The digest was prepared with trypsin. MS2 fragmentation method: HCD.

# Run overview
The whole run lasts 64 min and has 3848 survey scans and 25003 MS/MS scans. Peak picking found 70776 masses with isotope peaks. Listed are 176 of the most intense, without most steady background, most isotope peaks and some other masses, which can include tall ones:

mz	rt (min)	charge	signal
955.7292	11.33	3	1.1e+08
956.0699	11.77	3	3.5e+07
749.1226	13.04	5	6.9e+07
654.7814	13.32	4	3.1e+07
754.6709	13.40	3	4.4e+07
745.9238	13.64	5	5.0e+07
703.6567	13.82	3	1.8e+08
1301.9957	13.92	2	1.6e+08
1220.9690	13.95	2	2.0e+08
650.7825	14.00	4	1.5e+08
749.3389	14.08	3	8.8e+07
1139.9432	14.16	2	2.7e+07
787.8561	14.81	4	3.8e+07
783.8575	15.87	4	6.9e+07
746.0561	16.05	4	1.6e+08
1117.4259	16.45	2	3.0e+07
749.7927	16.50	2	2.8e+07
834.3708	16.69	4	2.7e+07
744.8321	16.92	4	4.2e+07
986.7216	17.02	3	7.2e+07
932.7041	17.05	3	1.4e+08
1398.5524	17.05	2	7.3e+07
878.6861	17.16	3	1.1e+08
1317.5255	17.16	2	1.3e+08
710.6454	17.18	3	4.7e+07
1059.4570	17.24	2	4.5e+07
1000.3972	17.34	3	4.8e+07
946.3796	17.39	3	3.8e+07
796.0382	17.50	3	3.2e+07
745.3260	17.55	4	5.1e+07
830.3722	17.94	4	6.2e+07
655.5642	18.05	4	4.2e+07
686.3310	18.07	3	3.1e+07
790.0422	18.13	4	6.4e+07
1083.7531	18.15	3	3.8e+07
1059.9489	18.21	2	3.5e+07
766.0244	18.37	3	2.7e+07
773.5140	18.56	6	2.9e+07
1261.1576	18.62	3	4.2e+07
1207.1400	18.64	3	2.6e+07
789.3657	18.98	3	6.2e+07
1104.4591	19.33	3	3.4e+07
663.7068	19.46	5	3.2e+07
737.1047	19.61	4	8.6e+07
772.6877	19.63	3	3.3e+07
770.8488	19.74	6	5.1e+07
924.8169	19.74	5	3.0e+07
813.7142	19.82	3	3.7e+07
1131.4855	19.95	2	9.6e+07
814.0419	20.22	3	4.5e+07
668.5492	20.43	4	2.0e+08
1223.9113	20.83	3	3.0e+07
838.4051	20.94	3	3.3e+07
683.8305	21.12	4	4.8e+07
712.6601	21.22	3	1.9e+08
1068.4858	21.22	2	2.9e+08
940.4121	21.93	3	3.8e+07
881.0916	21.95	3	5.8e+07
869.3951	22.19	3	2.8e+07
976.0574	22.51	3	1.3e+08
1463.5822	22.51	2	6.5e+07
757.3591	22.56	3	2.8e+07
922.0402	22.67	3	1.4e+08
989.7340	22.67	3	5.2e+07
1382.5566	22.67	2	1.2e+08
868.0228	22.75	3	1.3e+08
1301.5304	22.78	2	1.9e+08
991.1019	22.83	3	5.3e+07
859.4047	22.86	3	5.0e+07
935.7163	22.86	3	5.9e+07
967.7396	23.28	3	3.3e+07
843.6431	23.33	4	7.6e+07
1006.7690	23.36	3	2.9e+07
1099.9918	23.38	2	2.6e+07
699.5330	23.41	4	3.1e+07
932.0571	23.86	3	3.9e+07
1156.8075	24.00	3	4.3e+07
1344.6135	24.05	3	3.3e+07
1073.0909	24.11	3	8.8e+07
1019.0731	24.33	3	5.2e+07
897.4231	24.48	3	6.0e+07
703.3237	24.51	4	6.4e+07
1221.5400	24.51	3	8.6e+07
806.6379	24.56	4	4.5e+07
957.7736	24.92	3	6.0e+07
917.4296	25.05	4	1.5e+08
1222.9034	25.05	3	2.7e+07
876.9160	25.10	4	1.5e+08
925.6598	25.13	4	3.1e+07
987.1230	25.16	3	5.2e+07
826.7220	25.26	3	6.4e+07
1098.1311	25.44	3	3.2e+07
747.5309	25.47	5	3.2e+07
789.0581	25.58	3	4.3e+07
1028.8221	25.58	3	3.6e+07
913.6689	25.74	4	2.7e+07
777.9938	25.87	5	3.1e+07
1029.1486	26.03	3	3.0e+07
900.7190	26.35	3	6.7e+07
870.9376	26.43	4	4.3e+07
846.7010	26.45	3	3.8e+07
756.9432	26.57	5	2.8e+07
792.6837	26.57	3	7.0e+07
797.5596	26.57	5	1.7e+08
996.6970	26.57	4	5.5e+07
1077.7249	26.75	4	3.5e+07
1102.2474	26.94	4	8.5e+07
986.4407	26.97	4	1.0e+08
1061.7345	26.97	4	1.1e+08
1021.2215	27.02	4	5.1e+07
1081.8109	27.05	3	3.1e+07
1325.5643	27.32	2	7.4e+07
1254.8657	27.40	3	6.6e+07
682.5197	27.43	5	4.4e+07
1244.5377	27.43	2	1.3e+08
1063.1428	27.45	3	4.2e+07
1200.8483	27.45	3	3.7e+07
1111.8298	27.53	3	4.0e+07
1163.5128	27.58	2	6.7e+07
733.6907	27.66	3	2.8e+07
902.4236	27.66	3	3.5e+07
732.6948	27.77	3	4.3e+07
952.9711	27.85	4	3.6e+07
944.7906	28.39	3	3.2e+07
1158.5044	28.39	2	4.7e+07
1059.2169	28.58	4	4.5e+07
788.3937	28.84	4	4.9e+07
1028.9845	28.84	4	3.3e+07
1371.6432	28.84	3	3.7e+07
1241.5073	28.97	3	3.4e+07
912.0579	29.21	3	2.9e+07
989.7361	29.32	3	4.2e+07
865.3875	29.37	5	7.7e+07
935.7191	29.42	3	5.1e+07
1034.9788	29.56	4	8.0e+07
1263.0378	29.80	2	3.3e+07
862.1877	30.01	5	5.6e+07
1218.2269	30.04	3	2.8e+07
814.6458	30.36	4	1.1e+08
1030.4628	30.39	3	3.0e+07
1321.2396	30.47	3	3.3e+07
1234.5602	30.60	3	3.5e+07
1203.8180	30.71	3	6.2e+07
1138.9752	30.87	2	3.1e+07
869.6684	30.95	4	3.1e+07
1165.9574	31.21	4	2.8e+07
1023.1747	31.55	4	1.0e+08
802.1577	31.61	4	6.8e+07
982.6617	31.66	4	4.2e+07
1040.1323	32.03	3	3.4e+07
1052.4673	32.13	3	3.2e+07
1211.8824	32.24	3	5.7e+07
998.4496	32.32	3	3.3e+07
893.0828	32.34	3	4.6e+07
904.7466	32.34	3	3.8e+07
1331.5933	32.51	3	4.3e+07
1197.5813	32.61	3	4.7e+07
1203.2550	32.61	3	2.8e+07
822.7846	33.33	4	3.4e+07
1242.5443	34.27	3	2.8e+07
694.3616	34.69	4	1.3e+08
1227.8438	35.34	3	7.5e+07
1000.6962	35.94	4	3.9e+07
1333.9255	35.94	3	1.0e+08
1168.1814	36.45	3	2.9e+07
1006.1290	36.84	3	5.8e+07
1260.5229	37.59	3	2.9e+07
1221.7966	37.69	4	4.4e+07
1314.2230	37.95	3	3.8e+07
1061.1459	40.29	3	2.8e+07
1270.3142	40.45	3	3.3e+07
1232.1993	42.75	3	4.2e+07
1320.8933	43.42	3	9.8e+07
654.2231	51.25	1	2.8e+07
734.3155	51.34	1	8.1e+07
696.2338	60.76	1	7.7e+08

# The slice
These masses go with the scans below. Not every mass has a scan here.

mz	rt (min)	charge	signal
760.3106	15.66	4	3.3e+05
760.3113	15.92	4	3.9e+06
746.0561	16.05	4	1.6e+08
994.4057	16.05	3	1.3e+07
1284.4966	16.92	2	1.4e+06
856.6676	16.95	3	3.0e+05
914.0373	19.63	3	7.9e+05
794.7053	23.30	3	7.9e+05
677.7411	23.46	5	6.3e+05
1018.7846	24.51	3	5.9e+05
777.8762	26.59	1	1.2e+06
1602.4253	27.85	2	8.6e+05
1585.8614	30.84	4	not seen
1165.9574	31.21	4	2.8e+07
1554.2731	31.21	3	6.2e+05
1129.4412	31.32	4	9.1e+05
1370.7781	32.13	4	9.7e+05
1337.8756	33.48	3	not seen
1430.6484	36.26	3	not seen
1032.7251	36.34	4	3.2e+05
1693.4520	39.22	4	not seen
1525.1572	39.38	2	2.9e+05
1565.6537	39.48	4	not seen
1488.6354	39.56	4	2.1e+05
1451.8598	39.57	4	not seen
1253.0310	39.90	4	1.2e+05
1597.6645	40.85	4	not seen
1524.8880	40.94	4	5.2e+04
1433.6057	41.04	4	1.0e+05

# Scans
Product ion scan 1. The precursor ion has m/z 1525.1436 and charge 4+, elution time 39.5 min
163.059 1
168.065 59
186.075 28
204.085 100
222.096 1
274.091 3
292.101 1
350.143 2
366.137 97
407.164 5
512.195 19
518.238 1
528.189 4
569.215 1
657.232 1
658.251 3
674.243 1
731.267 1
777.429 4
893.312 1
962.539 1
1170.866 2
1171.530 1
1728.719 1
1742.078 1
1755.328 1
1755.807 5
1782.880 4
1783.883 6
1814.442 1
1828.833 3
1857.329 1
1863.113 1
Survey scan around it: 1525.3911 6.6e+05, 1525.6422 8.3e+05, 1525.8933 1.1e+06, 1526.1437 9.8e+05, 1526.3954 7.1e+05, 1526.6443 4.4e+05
Match: not identified

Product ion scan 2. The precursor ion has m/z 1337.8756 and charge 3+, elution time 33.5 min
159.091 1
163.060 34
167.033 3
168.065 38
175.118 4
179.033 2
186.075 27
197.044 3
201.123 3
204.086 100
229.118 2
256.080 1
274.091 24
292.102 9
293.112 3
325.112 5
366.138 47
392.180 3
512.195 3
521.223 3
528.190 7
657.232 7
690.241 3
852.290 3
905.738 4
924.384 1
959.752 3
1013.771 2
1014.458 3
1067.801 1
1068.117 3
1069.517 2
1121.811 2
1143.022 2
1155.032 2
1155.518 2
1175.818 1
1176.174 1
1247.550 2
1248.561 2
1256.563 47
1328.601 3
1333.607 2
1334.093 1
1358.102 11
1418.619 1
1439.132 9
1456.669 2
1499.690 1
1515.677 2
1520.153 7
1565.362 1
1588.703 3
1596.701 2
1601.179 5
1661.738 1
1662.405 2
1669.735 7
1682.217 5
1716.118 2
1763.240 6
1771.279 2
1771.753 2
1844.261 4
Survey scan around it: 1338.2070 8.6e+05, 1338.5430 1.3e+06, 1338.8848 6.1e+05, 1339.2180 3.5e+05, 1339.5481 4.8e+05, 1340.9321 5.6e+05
Match: DLYEYSWVQGPLHSNETDR, glycosylated (about 1703 Da of glycan, composition uncertain)
P(correct): 90%
Assignments: 159.091 imm(W), 168.065 oxonium HexNAc-2H2O, 175.118 y1, 186.075 oxonium HexNAc-H2O, 201.123 a2, 204.086 oxonium HexNAc, 229.118 b2, 293.112 internal YE, 366.138 oxonium HexHexNAc, 392.180 b3, 521.223 b4, 528.190 oxonium Hex2HexNAc, 905.738 Y2(3+), 959.752 Y3(3+), 1013.771 Y4(3+), 1067.801 Y5(3+), 1155.032 Y0(2+), 1256.563 Y1(2+), 1358.102 Y2(2+), 1439.132 Y3(2+), 1520.153 Y4(2+), 1601.179 Y5(2+)

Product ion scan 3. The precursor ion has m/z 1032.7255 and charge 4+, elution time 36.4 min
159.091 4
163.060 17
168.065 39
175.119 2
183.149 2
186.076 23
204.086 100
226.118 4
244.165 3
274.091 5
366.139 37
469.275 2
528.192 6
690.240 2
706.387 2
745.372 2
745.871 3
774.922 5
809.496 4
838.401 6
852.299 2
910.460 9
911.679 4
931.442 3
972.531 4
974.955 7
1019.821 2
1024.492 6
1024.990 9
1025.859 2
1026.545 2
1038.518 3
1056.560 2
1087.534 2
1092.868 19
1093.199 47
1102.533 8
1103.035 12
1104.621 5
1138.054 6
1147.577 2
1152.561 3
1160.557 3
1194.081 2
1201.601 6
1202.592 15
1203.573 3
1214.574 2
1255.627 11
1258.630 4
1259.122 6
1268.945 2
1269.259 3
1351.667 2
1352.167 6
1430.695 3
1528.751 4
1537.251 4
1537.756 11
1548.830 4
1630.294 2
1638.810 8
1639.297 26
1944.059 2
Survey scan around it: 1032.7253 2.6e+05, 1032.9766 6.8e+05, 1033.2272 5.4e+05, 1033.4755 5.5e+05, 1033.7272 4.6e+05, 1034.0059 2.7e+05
Match: VNGTWLQAGVVSWGEGC[Carbamidomethyl]AQPNRPGIYTR with an N-glycan of about 1054 Da, composition not settled
P(correct): 90%
Assignments: 159.091 imm(W), 168.065 oxonium HexNAc-2H2O, 175.119 y1, 186.076 oxonium HexNAc-H2O, 204.086 oxonium HexNAc, 226.118 internal QP, 366.139 oxonium HexHexNAc, 528.192 oxonium Hex2HexNAc, 706.387 y6, 745.372 y13(2+), 838.401 y15(2+), 931.442 y16(2+), 974.955 y17(2+), 1024.492 y18(2+), 1024.990 y18(2+) iso1, 1026.545 b10, 1056.560 y9-NH3, 1092.868 Y1(3+), 1093.199 Y1(3+) iso1, 1102.533 y20(2+), 1103.035 y20(2+) iso1, 1138.054 y21(2+), 1160.557 Y2(3+), 1214.574 Y3(3+), 1258.630 y23(2+), 1259.122 y23(2+) iso1, 1351.667 y24(2+), 1352.167 y24(2+) iso1, 1430.695 y26(2+), 1537.251 Y0(2+), 1537.756 Y0(2+) iso1, 1638.810 Y1(2+)

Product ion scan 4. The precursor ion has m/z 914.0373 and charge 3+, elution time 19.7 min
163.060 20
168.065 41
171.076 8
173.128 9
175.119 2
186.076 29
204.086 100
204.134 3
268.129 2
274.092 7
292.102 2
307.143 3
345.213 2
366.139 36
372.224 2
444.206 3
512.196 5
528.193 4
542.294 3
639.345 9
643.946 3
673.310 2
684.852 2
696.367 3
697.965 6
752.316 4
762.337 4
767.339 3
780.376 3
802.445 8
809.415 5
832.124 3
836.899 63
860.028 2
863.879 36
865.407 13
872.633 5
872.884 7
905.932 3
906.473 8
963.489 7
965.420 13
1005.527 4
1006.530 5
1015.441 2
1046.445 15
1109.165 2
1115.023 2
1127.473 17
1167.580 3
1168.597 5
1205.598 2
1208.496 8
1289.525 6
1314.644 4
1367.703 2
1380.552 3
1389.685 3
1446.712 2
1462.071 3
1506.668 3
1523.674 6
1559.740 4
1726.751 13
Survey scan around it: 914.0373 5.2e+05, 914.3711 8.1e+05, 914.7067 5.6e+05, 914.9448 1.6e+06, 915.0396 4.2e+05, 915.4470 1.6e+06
Match: AMSGINNYTQHC[Carbamidomethyl]K carrying about 1216 Da of N-glycan of unsettled composition
P(correct): 90%
Assignments: 168.065 oxonium HexNAc-2H2O, 186.076 oxonium HexNAc-H2O, 204.086 oxonium HexNAc, 307.143 y2, 366.139 oxonium HexHexNAc, 444.206 y3, 528.193 oxonium Hex2HexNAc, 643.946 Y2(3+), 673.310 y5, 697.965 Y3(3+), 762.337 Y0(2+), 863.879 Y1(2+), 965.420 Y2(2+), 1046.445 y8-H2O, 1127.473 Y4(2+), 1208.496 Y5(2+), 1523.674 Y0, 1726.751 Y1

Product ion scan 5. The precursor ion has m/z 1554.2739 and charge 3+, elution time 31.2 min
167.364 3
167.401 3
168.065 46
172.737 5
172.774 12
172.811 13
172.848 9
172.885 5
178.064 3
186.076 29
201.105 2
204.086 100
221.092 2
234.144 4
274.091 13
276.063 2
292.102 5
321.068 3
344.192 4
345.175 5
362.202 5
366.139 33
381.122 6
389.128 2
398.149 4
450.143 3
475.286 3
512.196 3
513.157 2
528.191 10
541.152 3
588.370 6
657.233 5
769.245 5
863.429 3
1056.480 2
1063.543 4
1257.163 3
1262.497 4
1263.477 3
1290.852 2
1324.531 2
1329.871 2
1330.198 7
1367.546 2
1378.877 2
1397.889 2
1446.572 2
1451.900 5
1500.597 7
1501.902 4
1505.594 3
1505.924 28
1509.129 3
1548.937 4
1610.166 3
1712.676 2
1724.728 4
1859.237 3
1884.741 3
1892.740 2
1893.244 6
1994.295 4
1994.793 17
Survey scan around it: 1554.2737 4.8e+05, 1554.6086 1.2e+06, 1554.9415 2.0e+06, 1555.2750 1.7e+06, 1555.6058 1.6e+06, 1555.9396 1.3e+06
Match: YGC[Carbamidomethyl]C[Carbamidomethyl]PMPNATC[Carbamidomethyl]C[Carbamidomethyl]SDHLHC[Carbamidomethyl]C[Carbamidomethyl]PQDTVC[Carbamidomethyl]DLIQSK plus an N-glycan near 876 Da; its composition is open
P(correct): 90%
Assignments: 168.065 oxonium HexNAc-2H2O, 186.076 oxonium HexNAc-H2O, 204.086 oxonium HexNAc, 221.092 b2, 234.144 y2, 276.063 internal C[Carbamidomethyl]D, 321.068 internal C[Carbamidomethyl]C[Carbamidomethyl], 344.192 y3-H2O, 345.175 y3-NH3, 362.202 y3, 366.139 oxonium HexHexNAc, 381.122 b3, 389.128 internal C[Carbamidomethyl]PM, 475.286 y4, 512.196 oxonium HexHexNAcFuc, 513.157 a4, 528.191 oxonium Hex2HexNAc, 541.152 b4, 588.370 y5, 769.245 b6, 863.429 y7, 1063.543 y9, 1367.546 y22(2+), 1505.594 Y4(3+), 1892.740 Y0(2+), 1893.244 Y0(2+) iso1, 1994.295 Y1(2+), 1994.793 Y1(2+) iso1

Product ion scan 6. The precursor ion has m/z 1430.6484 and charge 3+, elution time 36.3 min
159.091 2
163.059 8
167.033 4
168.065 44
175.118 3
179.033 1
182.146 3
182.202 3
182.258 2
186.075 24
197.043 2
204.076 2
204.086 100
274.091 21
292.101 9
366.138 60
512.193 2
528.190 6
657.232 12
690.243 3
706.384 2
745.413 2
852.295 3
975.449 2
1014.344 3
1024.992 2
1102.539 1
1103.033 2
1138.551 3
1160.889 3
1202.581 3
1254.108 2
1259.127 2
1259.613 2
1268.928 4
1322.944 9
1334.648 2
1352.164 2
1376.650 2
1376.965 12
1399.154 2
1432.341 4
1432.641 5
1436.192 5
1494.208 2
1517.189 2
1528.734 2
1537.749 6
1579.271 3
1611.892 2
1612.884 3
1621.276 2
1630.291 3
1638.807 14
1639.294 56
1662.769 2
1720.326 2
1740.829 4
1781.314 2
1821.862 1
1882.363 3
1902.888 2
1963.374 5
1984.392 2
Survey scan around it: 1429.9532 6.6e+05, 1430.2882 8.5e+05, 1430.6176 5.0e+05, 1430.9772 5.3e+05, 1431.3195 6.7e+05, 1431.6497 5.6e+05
Match: no peptide assigned

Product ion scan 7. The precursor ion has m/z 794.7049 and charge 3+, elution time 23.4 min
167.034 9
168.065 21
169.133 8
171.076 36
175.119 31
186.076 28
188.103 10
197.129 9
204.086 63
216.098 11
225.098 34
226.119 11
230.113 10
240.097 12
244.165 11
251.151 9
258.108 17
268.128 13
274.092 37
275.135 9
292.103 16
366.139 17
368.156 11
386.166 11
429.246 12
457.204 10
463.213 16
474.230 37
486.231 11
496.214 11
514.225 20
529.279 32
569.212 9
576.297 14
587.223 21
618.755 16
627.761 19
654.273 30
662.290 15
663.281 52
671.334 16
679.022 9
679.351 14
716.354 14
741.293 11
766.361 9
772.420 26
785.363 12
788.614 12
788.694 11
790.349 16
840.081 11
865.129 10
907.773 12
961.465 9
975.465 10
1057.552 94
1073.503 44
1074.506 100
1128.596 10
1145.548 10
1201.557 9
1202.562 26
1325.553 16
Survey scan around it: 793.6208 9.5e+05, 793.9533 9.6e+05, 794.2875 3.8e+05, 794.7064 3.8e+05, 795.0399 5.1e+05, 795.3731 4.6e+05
Match: SHMSGSPGPGGSNTAPSTPVIGGSDK
P(correct): 90%
Assignments: 225.098 b2, 463.213 y5, 514.225 internal PGGSNT, 529.279 y11(2+), 569.212 b6-H2O, 576.297 y6, 587.223 b6, 618.755 b14-H2O(2+), 627.761 b14(2+), 654.273 b15-H2O(2+), 663.281 b15(2+), 741.293 b8, 772.420 y8, 788.694 precursor-H2O(3+), 961.465 y22-H2O(2+), 1057.552 y11, 1128.596 y12, 1325.553 b15

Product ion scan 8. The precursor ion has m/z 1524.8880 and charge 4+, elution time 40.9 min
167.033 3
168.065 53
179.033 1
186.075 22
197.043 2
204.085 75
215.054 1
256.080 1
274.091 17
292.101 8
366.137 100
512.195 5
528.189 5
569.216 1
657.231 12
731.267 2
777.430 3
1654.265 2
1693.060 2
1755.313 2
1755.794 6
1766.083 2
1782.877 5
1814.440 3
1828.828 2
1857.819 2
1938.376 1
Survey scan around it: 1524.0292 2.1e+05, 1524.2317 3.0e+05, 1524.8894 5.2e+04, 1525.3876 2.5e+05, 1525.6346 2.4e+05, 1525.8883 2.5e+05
Match: unidentified

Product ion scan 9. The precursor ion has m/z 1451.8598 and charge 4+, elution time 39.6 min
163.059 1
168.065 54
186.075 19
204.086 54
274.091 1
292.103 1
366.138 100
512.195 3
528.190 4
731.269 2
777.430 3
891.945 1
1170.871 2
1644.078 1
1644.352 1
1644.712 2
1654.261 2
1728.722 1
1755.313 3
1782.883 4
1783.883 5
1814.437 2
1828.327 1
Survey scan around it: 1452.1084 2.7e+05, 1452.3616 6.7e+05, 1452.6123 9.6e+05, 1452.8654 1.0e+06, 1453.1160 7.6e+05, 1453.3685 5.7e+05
Match: unassigned

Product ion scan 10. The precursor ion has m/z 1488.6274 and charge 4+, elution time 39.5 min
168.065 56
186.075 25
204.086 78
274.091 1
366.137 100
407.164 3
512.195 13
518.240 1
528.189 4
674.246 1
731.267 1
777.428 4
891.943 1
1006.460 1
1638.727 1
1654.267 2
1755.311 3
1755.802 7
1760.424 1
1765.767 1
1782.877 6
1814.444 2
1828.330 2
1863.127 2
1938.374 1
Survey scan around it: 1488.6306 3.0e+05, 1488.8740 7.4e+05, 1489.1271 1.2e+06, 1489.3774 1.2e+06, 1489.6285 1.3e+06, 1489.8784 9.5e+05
Match: no reliable match

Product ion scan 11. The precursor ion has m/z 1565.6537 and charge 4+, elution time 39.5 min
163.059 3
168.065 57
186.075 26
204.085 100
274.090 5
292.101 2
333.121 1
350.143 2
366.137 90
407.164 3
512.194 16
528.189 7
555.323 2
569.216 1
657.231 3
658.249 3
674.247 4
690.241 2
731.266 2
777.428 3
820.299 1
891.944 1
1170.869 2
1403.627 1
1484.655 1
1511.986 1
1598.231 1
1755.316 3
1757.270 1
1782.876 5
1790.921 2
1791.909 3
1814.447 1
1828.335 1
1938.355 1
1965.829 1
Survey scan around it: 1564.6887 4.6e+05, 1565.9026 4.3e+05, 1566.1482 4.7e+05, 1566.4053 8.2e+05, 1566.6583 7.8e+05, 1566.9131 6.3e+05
Match: no reliable match

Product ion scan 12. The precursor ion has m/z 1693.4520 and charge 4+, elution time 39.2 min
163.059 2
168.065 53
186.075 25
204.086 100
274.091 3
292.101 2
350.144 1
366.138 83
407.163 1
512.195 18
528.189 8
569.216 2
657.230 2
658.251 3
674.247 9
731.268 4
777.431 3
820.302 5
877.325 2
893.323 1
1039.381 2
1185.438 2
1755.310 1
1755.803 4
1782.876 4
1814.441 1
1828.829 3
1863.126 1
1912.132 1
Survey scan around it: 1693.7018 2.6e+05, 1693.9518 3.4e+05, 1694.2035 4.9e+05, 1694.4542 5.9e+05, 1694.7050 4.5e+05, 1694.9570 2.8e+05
Match: unassigned

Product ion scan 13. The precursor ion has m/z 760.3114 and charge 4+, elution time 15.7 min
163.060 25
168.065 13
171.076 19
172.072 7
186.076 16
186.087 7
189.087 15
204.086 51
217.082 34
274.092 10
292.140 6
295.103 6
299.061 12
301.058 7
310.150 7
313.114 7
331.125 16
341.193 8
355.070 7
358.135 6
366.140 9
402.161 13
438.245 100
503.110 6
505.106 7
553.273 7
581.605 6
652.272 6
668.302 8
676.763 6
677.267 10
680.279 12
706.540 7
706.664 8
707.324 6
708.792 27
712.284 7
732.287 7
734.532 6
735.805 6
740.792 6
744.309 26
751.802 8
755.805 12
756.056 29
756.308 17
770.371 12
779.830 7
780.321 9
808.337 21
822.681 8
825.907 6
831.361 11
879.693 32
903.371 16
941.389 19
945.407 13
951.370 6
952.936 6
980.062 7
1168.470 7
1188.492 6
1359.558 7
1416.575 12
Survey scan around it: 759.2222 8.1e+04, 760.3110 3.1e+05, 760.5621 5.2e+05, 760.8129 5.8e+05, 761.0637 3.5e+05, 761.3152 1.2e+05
Match: TDNAGDQHGGGGGGGGGAGAAGGGGGGENYDDPH[Carbamidomethyl]K
P(correct): 35%
Assignments: 172.072 internal GGG, 186.087 internal NA, 189.087 a2, 217.082 b2, 292.140 internal PH[Carbamidomethyl], 313.114 b3-H2O, 331.125 b3, 341.193 y2, 358.135 internal DNAG, 402.161 b4, 438.245 y3, 553.273 y4, 668.302 y5, 676.763 b17(2+), 677.267 b17(2+) iso1, 680.279 y13(2+), 708.792 y14(2+), 712.284 b18(2+), 740.792 b19(2+), 744.309 y15(2+), 755.805 precursor-H2O(4+), 756.056 precursor-NH3(4+), 756.308 precursor-NH3(4+) iso1, 779.830 y16(2+), 808.337 y17(2+), 831.361 y6, 879.693 y31(3+), 903.371 y32(3+), 941.389 y33(3+), 945.407 y7, 1188.492 y10, 1359.558 y13, 1416.575 y14

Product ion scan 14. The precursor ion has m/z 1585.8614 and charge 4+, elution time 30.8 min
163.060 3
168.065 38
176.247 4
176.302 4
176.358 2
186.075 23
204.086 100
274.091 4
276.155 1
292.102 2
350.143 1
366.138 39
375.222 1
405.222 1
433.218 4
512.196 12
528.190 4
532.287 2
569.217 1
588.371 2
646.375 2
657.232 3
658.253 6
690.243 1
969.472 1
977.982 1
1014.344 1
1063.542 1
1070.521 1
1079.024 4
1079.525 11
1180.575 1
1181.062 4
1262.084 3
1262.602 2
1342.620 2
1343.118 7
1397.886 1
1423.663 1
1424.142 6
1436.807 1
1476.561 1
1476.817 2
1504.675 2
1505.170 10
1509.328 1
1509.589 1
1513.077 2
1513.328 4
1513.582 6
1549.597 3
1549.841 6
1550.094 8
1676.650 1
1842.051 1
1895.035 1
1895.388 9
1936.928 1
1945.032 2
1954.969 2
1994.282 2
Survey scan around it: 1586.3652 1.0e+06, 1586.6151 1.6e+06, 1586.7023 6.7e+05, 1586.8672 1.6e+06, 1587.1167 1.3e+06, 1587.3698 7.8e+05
Match: unknown

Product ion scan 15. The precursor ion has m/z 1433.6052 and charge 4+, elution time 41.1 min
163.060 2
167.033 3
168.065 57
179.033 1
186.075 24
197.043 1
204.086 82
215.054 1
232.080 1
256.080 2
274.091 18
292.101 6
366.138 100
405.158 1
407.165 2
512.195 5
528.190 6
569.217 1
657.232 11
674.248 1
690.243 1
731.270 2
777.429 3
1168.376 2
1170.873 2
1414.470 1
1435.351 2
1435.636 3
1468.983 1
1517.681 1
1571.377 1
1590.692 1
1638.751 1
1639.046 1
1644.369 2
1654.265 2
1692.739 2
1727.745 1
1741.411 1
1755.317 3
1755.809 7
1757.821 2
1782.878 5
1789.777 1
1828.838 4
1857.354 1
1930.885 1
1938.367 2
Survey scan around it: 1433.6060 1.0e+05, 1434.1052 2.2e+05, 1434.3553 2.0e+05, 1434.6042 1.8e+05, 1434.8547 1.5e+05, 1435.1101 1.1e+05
Match: no confident match

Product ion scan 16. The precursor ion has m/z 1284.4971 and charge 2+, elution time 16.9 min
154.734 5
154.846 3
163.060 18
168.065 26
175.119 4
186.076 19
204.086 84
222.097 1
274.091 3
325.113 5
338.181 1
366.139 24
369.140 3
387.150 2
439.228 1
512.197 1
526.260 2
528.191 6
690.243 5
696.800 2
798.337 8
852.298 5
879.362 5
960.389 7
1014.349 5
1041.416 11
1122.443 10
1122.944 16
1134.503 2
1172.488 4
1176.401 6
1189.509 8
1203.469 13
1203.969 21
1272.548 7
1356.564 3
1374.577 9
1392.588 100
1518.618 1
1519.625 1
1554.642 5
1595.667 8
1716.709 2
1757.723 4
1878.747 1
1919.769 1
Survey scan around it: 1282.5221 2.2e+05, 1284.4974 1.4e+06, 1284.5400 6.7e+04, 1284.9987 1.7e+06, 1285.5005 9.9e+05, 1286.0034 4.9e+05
Match: EEQYNSTYR plus an N-glycan near 1378 Da; its composition is open
P(correct): 90%
Assignments: 168.065 oxonium HexNAc-2H2O, 175.119 y1, 186.076 oxonium HexNAc-H2O, 204.086 oxonium HexNAc, 338.181 y2, 366.139 oxonium HexHexNAc, 369.140 b3-H2O, 387.150 b3, 439.228 y3, 526.260 y4, 528.191 oxonium Hex2HexNAc, 696.800 Y1(2+), 798.337 Y2(2+), 879.362 Y3(2+), 960.389 Y4(2+), 1041.416 Y5(2+), 1189.509 Y0, 1392.588 Y1, 1595.667 Y2, 1757.723 Y3, 1919.769 Y4

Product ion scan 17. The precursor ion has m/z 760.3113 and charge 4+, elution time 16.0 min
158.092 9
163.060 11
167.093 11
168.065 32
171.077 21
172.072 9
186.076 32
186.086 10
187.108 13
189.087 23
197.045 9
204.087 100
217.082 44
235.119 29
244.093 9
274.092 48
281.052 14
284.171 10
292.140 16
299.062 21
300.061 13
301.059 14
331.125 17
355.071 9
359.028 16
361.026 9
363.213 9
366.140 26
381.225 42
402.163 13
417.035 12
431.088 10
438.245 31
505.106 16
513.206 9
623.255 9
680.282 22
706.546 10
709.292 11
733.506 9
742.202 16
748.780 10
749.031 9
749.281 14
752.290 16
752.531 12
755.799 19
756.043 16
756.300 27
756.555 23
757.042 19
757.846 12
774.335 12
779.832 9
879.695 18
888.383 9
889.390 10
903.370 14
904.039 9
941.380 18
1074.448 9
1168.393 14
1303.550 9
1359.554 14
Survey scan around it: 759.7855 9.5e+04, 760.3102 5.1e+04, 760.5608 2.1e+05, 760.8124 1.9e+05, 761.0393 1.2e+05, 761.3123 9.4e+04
Match: TDNAGDQH[Carbamidomethyl]GGGGGGGGGAGAAGGGGGGENYDDPHK
P(correct): 30%
Could also be: TDNAGD[Carbamidomethyl]QHGGGGGGGGGAGAAGGGGGGENYDDPHK [5%]
Assignments under the best match: 172.072 internal GGG, 186.086 internal GGA, 189.087 a2, 217.082 b2, 244.093 internal AGD, 284.171 y2, 331.125 b3, 363.213 y3-H2O, 381.225 y3, 402.163 b4, 623.255 y12(2+), 680.282 y14(2+), 755.799 precursor-H2O(4+), 756.043 precursor-H2O(4+) iso1, 756.300 precursor-H2O(4+) iso2, 756.555 precursor-H2O(4+) iso3, 774.335 y6, 779.832 y17(2+), 879.695 y31(3+), 888.383 y7, 903.370 y32(3+), 941.380 y33(3+), 1074.448 y9, 1359.554 y14

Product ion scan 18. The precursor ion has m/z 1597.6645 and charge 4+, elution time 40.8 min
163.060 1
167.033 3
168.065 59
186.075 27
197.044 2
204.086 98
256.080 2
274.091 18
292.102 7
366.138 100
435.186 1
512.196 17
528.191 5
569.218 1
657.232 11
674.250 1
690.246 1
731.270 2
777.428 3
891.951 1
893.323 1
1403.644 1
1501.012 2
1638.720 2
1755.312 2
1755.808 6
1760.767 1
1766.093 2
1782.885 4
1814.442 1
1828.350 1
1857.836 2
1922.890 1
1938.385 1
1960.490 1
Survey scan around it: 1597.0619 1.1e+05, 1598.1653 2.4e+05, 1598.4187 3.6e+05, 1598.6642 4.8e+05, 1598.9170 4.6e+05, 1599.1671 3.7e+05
Match: none found

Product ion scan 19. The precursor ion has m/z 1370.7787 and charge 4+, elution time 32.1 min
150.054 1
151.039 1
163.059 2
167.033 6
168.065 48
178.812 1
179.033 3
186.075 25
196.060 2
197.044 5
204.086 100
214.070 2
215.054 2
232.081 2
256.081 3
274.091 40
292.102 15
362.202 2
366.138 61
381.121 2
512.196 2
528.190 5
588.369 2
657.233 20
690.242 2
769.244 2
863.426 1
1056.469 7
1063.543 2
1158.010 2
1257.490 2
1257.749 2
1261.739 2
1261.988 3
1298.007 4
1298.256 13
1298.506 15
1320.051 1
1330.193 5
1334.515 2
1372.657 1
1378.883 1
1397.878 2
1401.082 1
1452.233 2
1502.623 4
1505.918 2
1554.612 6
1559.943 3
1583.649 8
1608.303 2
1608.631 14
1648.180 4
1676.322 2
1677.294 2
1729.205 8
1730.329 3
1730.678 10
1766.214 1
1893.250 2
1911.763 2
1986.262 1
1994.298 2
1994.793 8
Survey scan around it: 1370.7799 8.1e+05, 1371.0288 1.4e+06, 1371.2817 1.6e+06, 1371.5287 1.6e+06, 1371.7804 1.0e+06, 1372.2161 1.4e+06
Match: no reliable match

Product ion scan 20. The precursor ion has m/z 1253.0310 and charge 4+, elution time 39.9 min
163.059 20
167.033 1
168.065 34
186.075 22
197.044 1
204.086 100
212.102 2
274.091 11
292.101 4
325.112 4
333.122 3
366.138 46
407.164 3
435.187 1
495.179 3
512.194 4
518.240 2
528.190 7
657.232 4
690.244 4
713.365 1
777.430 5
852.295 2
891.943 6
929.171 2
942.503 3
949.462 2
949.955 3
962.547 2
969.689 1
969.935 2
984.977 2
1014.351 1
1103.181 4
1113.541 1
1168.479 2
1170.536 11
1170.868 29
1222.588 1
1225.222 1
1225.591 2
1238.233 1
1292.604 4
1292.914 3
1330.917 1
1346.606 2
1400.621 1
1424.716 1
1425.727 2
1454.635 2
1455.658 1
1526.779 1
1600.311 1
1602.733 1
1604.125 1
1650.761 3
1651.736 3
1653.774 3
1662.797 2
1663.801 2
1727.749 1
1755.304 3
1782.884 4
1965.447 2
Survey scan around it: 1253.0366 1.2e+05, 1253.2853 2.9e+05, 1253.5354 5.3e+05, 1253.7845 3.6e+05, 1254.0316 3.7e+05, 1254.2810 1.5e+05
Match: FTADMLQNC[Carbamidomethyl]SGLADPNFGFEEGKPC[Carbamidomethyl]FIIK, glycosylated (about 1703 Da of glycan, composition uncertain)
P(correct): 90%
Assignments: 168.065 oxonium HexNAc-2H2O, 186.075 oxonium HexNAc-H2O, 204.086 oxonium HexNAc, 212.102 internal PN, 366.138 oxonium HexHexNAc, 435.187 b4, 518.240 internal PC[Carbamidomethyl]FI, 528.190 oxonium Hex2HexNAc, 777.430 y6, 891.943 y15(2+), 949.462 y16(2+), 962.547 y8, 984.977 y17(2+), 1113.541 y20(2+), 1168.479 b10, 1170.536 Y1(3+), 1170.868 Y1(3+) iso1, 1238.233 Y2(3+), 1424.716 y12, 1425.727 y12 iso1, 1653.774 Y0(2+), 1755.304 Y1(2+), 1782.884 y15

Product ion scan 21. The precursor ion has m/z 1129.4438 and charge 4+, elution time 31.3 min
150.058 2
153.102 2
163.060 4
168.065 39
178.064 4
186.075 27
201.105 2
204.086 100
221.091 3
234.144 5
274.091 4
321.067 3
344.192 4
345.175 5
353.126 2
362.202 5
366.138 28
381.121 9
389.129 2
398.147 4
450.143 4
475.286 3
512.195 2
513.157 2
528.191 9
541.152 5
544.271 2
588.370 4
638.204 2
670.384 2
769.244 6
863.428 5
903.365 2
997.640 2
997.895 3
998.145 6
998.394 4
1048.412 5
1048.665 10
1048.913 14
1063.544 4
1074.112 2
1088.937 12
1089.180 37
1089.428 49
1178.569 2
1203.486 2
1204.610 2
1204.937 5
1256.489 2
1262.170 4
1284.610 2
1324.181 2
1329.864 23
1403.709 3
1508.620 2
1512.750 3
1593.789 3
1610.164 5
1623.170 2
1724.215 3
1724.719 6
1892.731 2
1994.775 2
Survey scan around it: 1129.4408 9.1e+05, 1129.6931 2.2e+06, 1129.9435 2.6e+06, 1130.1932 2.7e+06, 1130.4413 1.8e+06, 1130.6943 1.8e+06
Match: YGC[Carbamidomethyl]C[Carbamidomethyl]PMPNATC[Carbamidomethyl]C[Carbamidomethyl]SDHLHC[Carbamidomethyl]C[Carbamidomethyl]PQDTVC[Carbamidomethyl]DLIQSK plus an N-glycan near 730 Da; its composition is open
P(correct): 90%
Assignments: 168.065 oxonium HexNAc-2H2O, 186.075 oxonium HexNAc-H2O, 204.086 oxonium HexNAc, 221.091 b2, 234.144 y2, 321.067 internal C[Carbamidomethyl]C[Carbamidomethyl], 344.192 y3-H2O, 345.175 y3-NH3, 353.126 a3, 362.202 y3, 366.138 oxonium HexHexNAc, 381.121 b3, 389.129 internal C[Carbamidomethyl]PM, 475.286 y4, 513.157 a4, 528.191 oxonium Hex2HexNAc, 541.152 b4, 588.370 y5, 638.204 b5, 769.244 b6, 863.428 y7, 997.640 Y1(4+), 997.895 Y1(4+) iso1, 998.145 Y1(4+) iso2, 998.394 Y1(4+) iso3, 1048.412 Y2(4+), 1048.665 Y2(4+) iso1, 1048.913 Y2(4+) iso2, 1063.544 y9, 1088.937 Y3(4+), 1089.180 Y3(4+) iso1, 1089.428 Y3(4+) iso2, 1178.569 y10, 1262.170 Y0(3+), 1329.864 Y1(3+), 1508.620 y25(2+), 1892.731 Y0(2+)

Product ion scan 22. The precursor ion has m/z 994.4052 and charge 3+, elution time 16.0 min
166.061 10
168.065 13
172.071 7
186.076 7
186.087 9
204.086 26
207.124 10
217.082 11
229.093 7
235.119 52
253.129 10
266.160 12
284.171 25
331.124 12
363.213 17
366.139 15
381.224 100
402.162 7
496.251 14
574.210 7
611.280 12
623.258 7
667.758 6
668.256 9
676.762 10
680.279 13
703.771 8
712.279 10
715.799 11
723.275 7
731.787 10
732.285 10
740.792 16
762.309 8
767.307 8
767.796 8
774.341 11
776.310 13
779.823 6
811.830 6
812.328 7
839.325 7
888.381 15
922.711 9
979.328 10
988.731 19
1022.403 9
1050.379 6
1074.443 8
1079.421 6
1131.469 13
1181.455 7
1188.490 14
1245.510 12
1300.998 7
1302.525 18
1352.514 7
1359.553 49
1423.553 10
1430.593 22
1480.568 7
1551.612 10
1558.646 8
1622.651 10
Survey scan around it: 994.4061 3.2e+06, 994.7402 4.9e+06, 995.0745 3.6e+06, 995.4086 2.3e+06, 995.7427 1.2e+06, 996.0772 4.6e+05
Match: TDNAGDQHGGGGGGGGGAGAAGGGGGGENYDDPHK
P(correct): 99%
Assignments: 172.071 internal GGG, 186.087 internal NA, 207.124 internal PH-CO, 217.082 b2, 229.093 internal GGGG, 235.119 internal PH, 266.160 y2-H2O, 284.171 y2, 331.124 b3, 363.213 y3-H2O, 381.224 y3, 402.162 b4, 496.251 y4, 574.210 b6, 611.280 y5, 623.258 y12(2+), 667.758 b17-H2O(2+), 668.256 b17-NH3(2+), 676.762 b17(2+), 680.279 y14(2+), 703.771 b18-NH3(2+), 712.279 b18(2+), 715.799 y15(2+), 731.787 b19-H2O(2+), 732.285 b19-NH3(2+), 740.792 b19(2+), 767.307 b20-H2O(2+), 767.796 b20-NH3(2+), 774.341 y6, 776.310 b20(2+), 779.823 y17(2+), 811.830 b21(2+), 812.328 b21(2+) iso1, 839.325 b8, 888.381 y7, 988.731 precursor-NH3(3+), 1050.379 b12-NH3, 1074.443 y9, 1131.469 y10, 1181.455 b14, 1188.490 y11, 1245.510 y12, 1300.998 b32(2+), 1302.525 y13, 1352.514 b17, 1359.553 y14, 1423.553 b18, 1430.593 y15, 1480.568 b19, 1551.612 b20, 1558.646 y17, 1622.651 b21

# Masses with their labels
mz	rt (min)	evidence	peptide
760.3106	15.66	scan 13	TDNAGDQHGGGGGGGGGAGAAGGGGGGENYDDPH[Carbamidomethyl]K (only a guess)
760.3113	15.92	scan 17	TDNAGDQH[Carbamidomethyl]GGGGGGGGGAGAAGGGGGGENYDDPHK (only a guess)
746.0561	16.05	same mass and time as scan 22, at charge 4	TDNAGDQHGGGGGGGGGAGAAGGGGGGENYDDPHK
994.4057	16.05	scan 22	TDNAGDQHGGGGGGGGGAGAAGGGGGGENYDDPHK
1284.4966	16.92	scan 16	EEQYNSTYR, glycosylated (about 1378 Da of glycan, composition uncertain)
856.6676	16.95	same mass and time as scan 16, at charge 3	EEQYNSTYR, glycosylated (about 1378 Da of glycan, composition uncertain)
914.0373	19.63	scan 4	AMSGINNYTQHC[Carbamidomethyl]K with an N-glycan of about 1216 Da, composition not settled
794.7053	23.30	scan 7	SHMSGSPGPGGSNTAPSTPVIGGSDK
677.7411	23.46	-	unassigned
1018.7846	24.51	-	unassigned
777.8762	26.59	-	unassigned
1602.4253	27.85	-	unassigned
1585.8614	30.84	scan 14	unassigned
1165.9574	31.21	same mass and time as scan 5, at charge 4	YGC[Carbamidomethyl]C[Carbamidomethyl]PMPNATC[Carbamidomethyl]C[Carbamidomethyl]SDHLHC[Carbamidomethyl]C[Carbamidomethyl]PQDTVC[Carbamidomethyl]DLIQSK plus an N-glycan near 876 Da; its composition is open
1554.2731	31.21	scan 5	YGC[Carbamidomethyl]C[Carbamidomethyl]PMPNATC[Carbamidomethyl]C[Carbamidomethyl]SDHLHC[Carbamidomethyl]C[Carbamidomethyl]PQDTVC[Carbamidomethyl]DLIQSK, glycosylated (about 876 Da of glycan, composition uncertain)
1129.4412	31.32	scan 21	YGC[Carbamidomethyl]C[Carbamidomethyl]PMPNATC[Carbamidomethyl]C[Carbamidomethyl]SDHLHC[Carbamidomethyl]C[Carbamidomethyl]PQDTVC[Carbamidomethyl]DLIQSK, glycosylated (about 730 Da of glycan, composition uncertain)
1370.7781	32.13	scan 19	unassigned
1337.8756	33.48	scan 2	DLYEYSWVQGPLHSNETDR with an N-glycan of about 1703 Da, composition not settled
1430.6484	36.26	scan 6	unassigned
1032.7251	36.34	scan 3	VNGTWLQAGVVSWGEGC[Carbamidomethyl]AQPNRPGIYTR plus an N-glycan near 1054 Da; its composition is open
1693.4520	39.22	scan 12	unassigned
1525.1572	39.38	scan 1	unassigned
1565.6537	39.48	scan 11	unassigned
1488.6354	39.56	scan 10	unassigned
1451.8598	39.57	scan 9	unassigned
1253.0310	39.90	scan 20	FTADMLQNC[Carbamidomethyl]SGLADPNFGFEEGKPC[Carbamidomethyl]FIIK plus an N-glycan near 1703 Da; its composition is open
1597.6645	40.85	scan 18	unassigned
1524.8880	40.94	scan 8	unassigned
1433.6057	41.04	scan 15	unassigned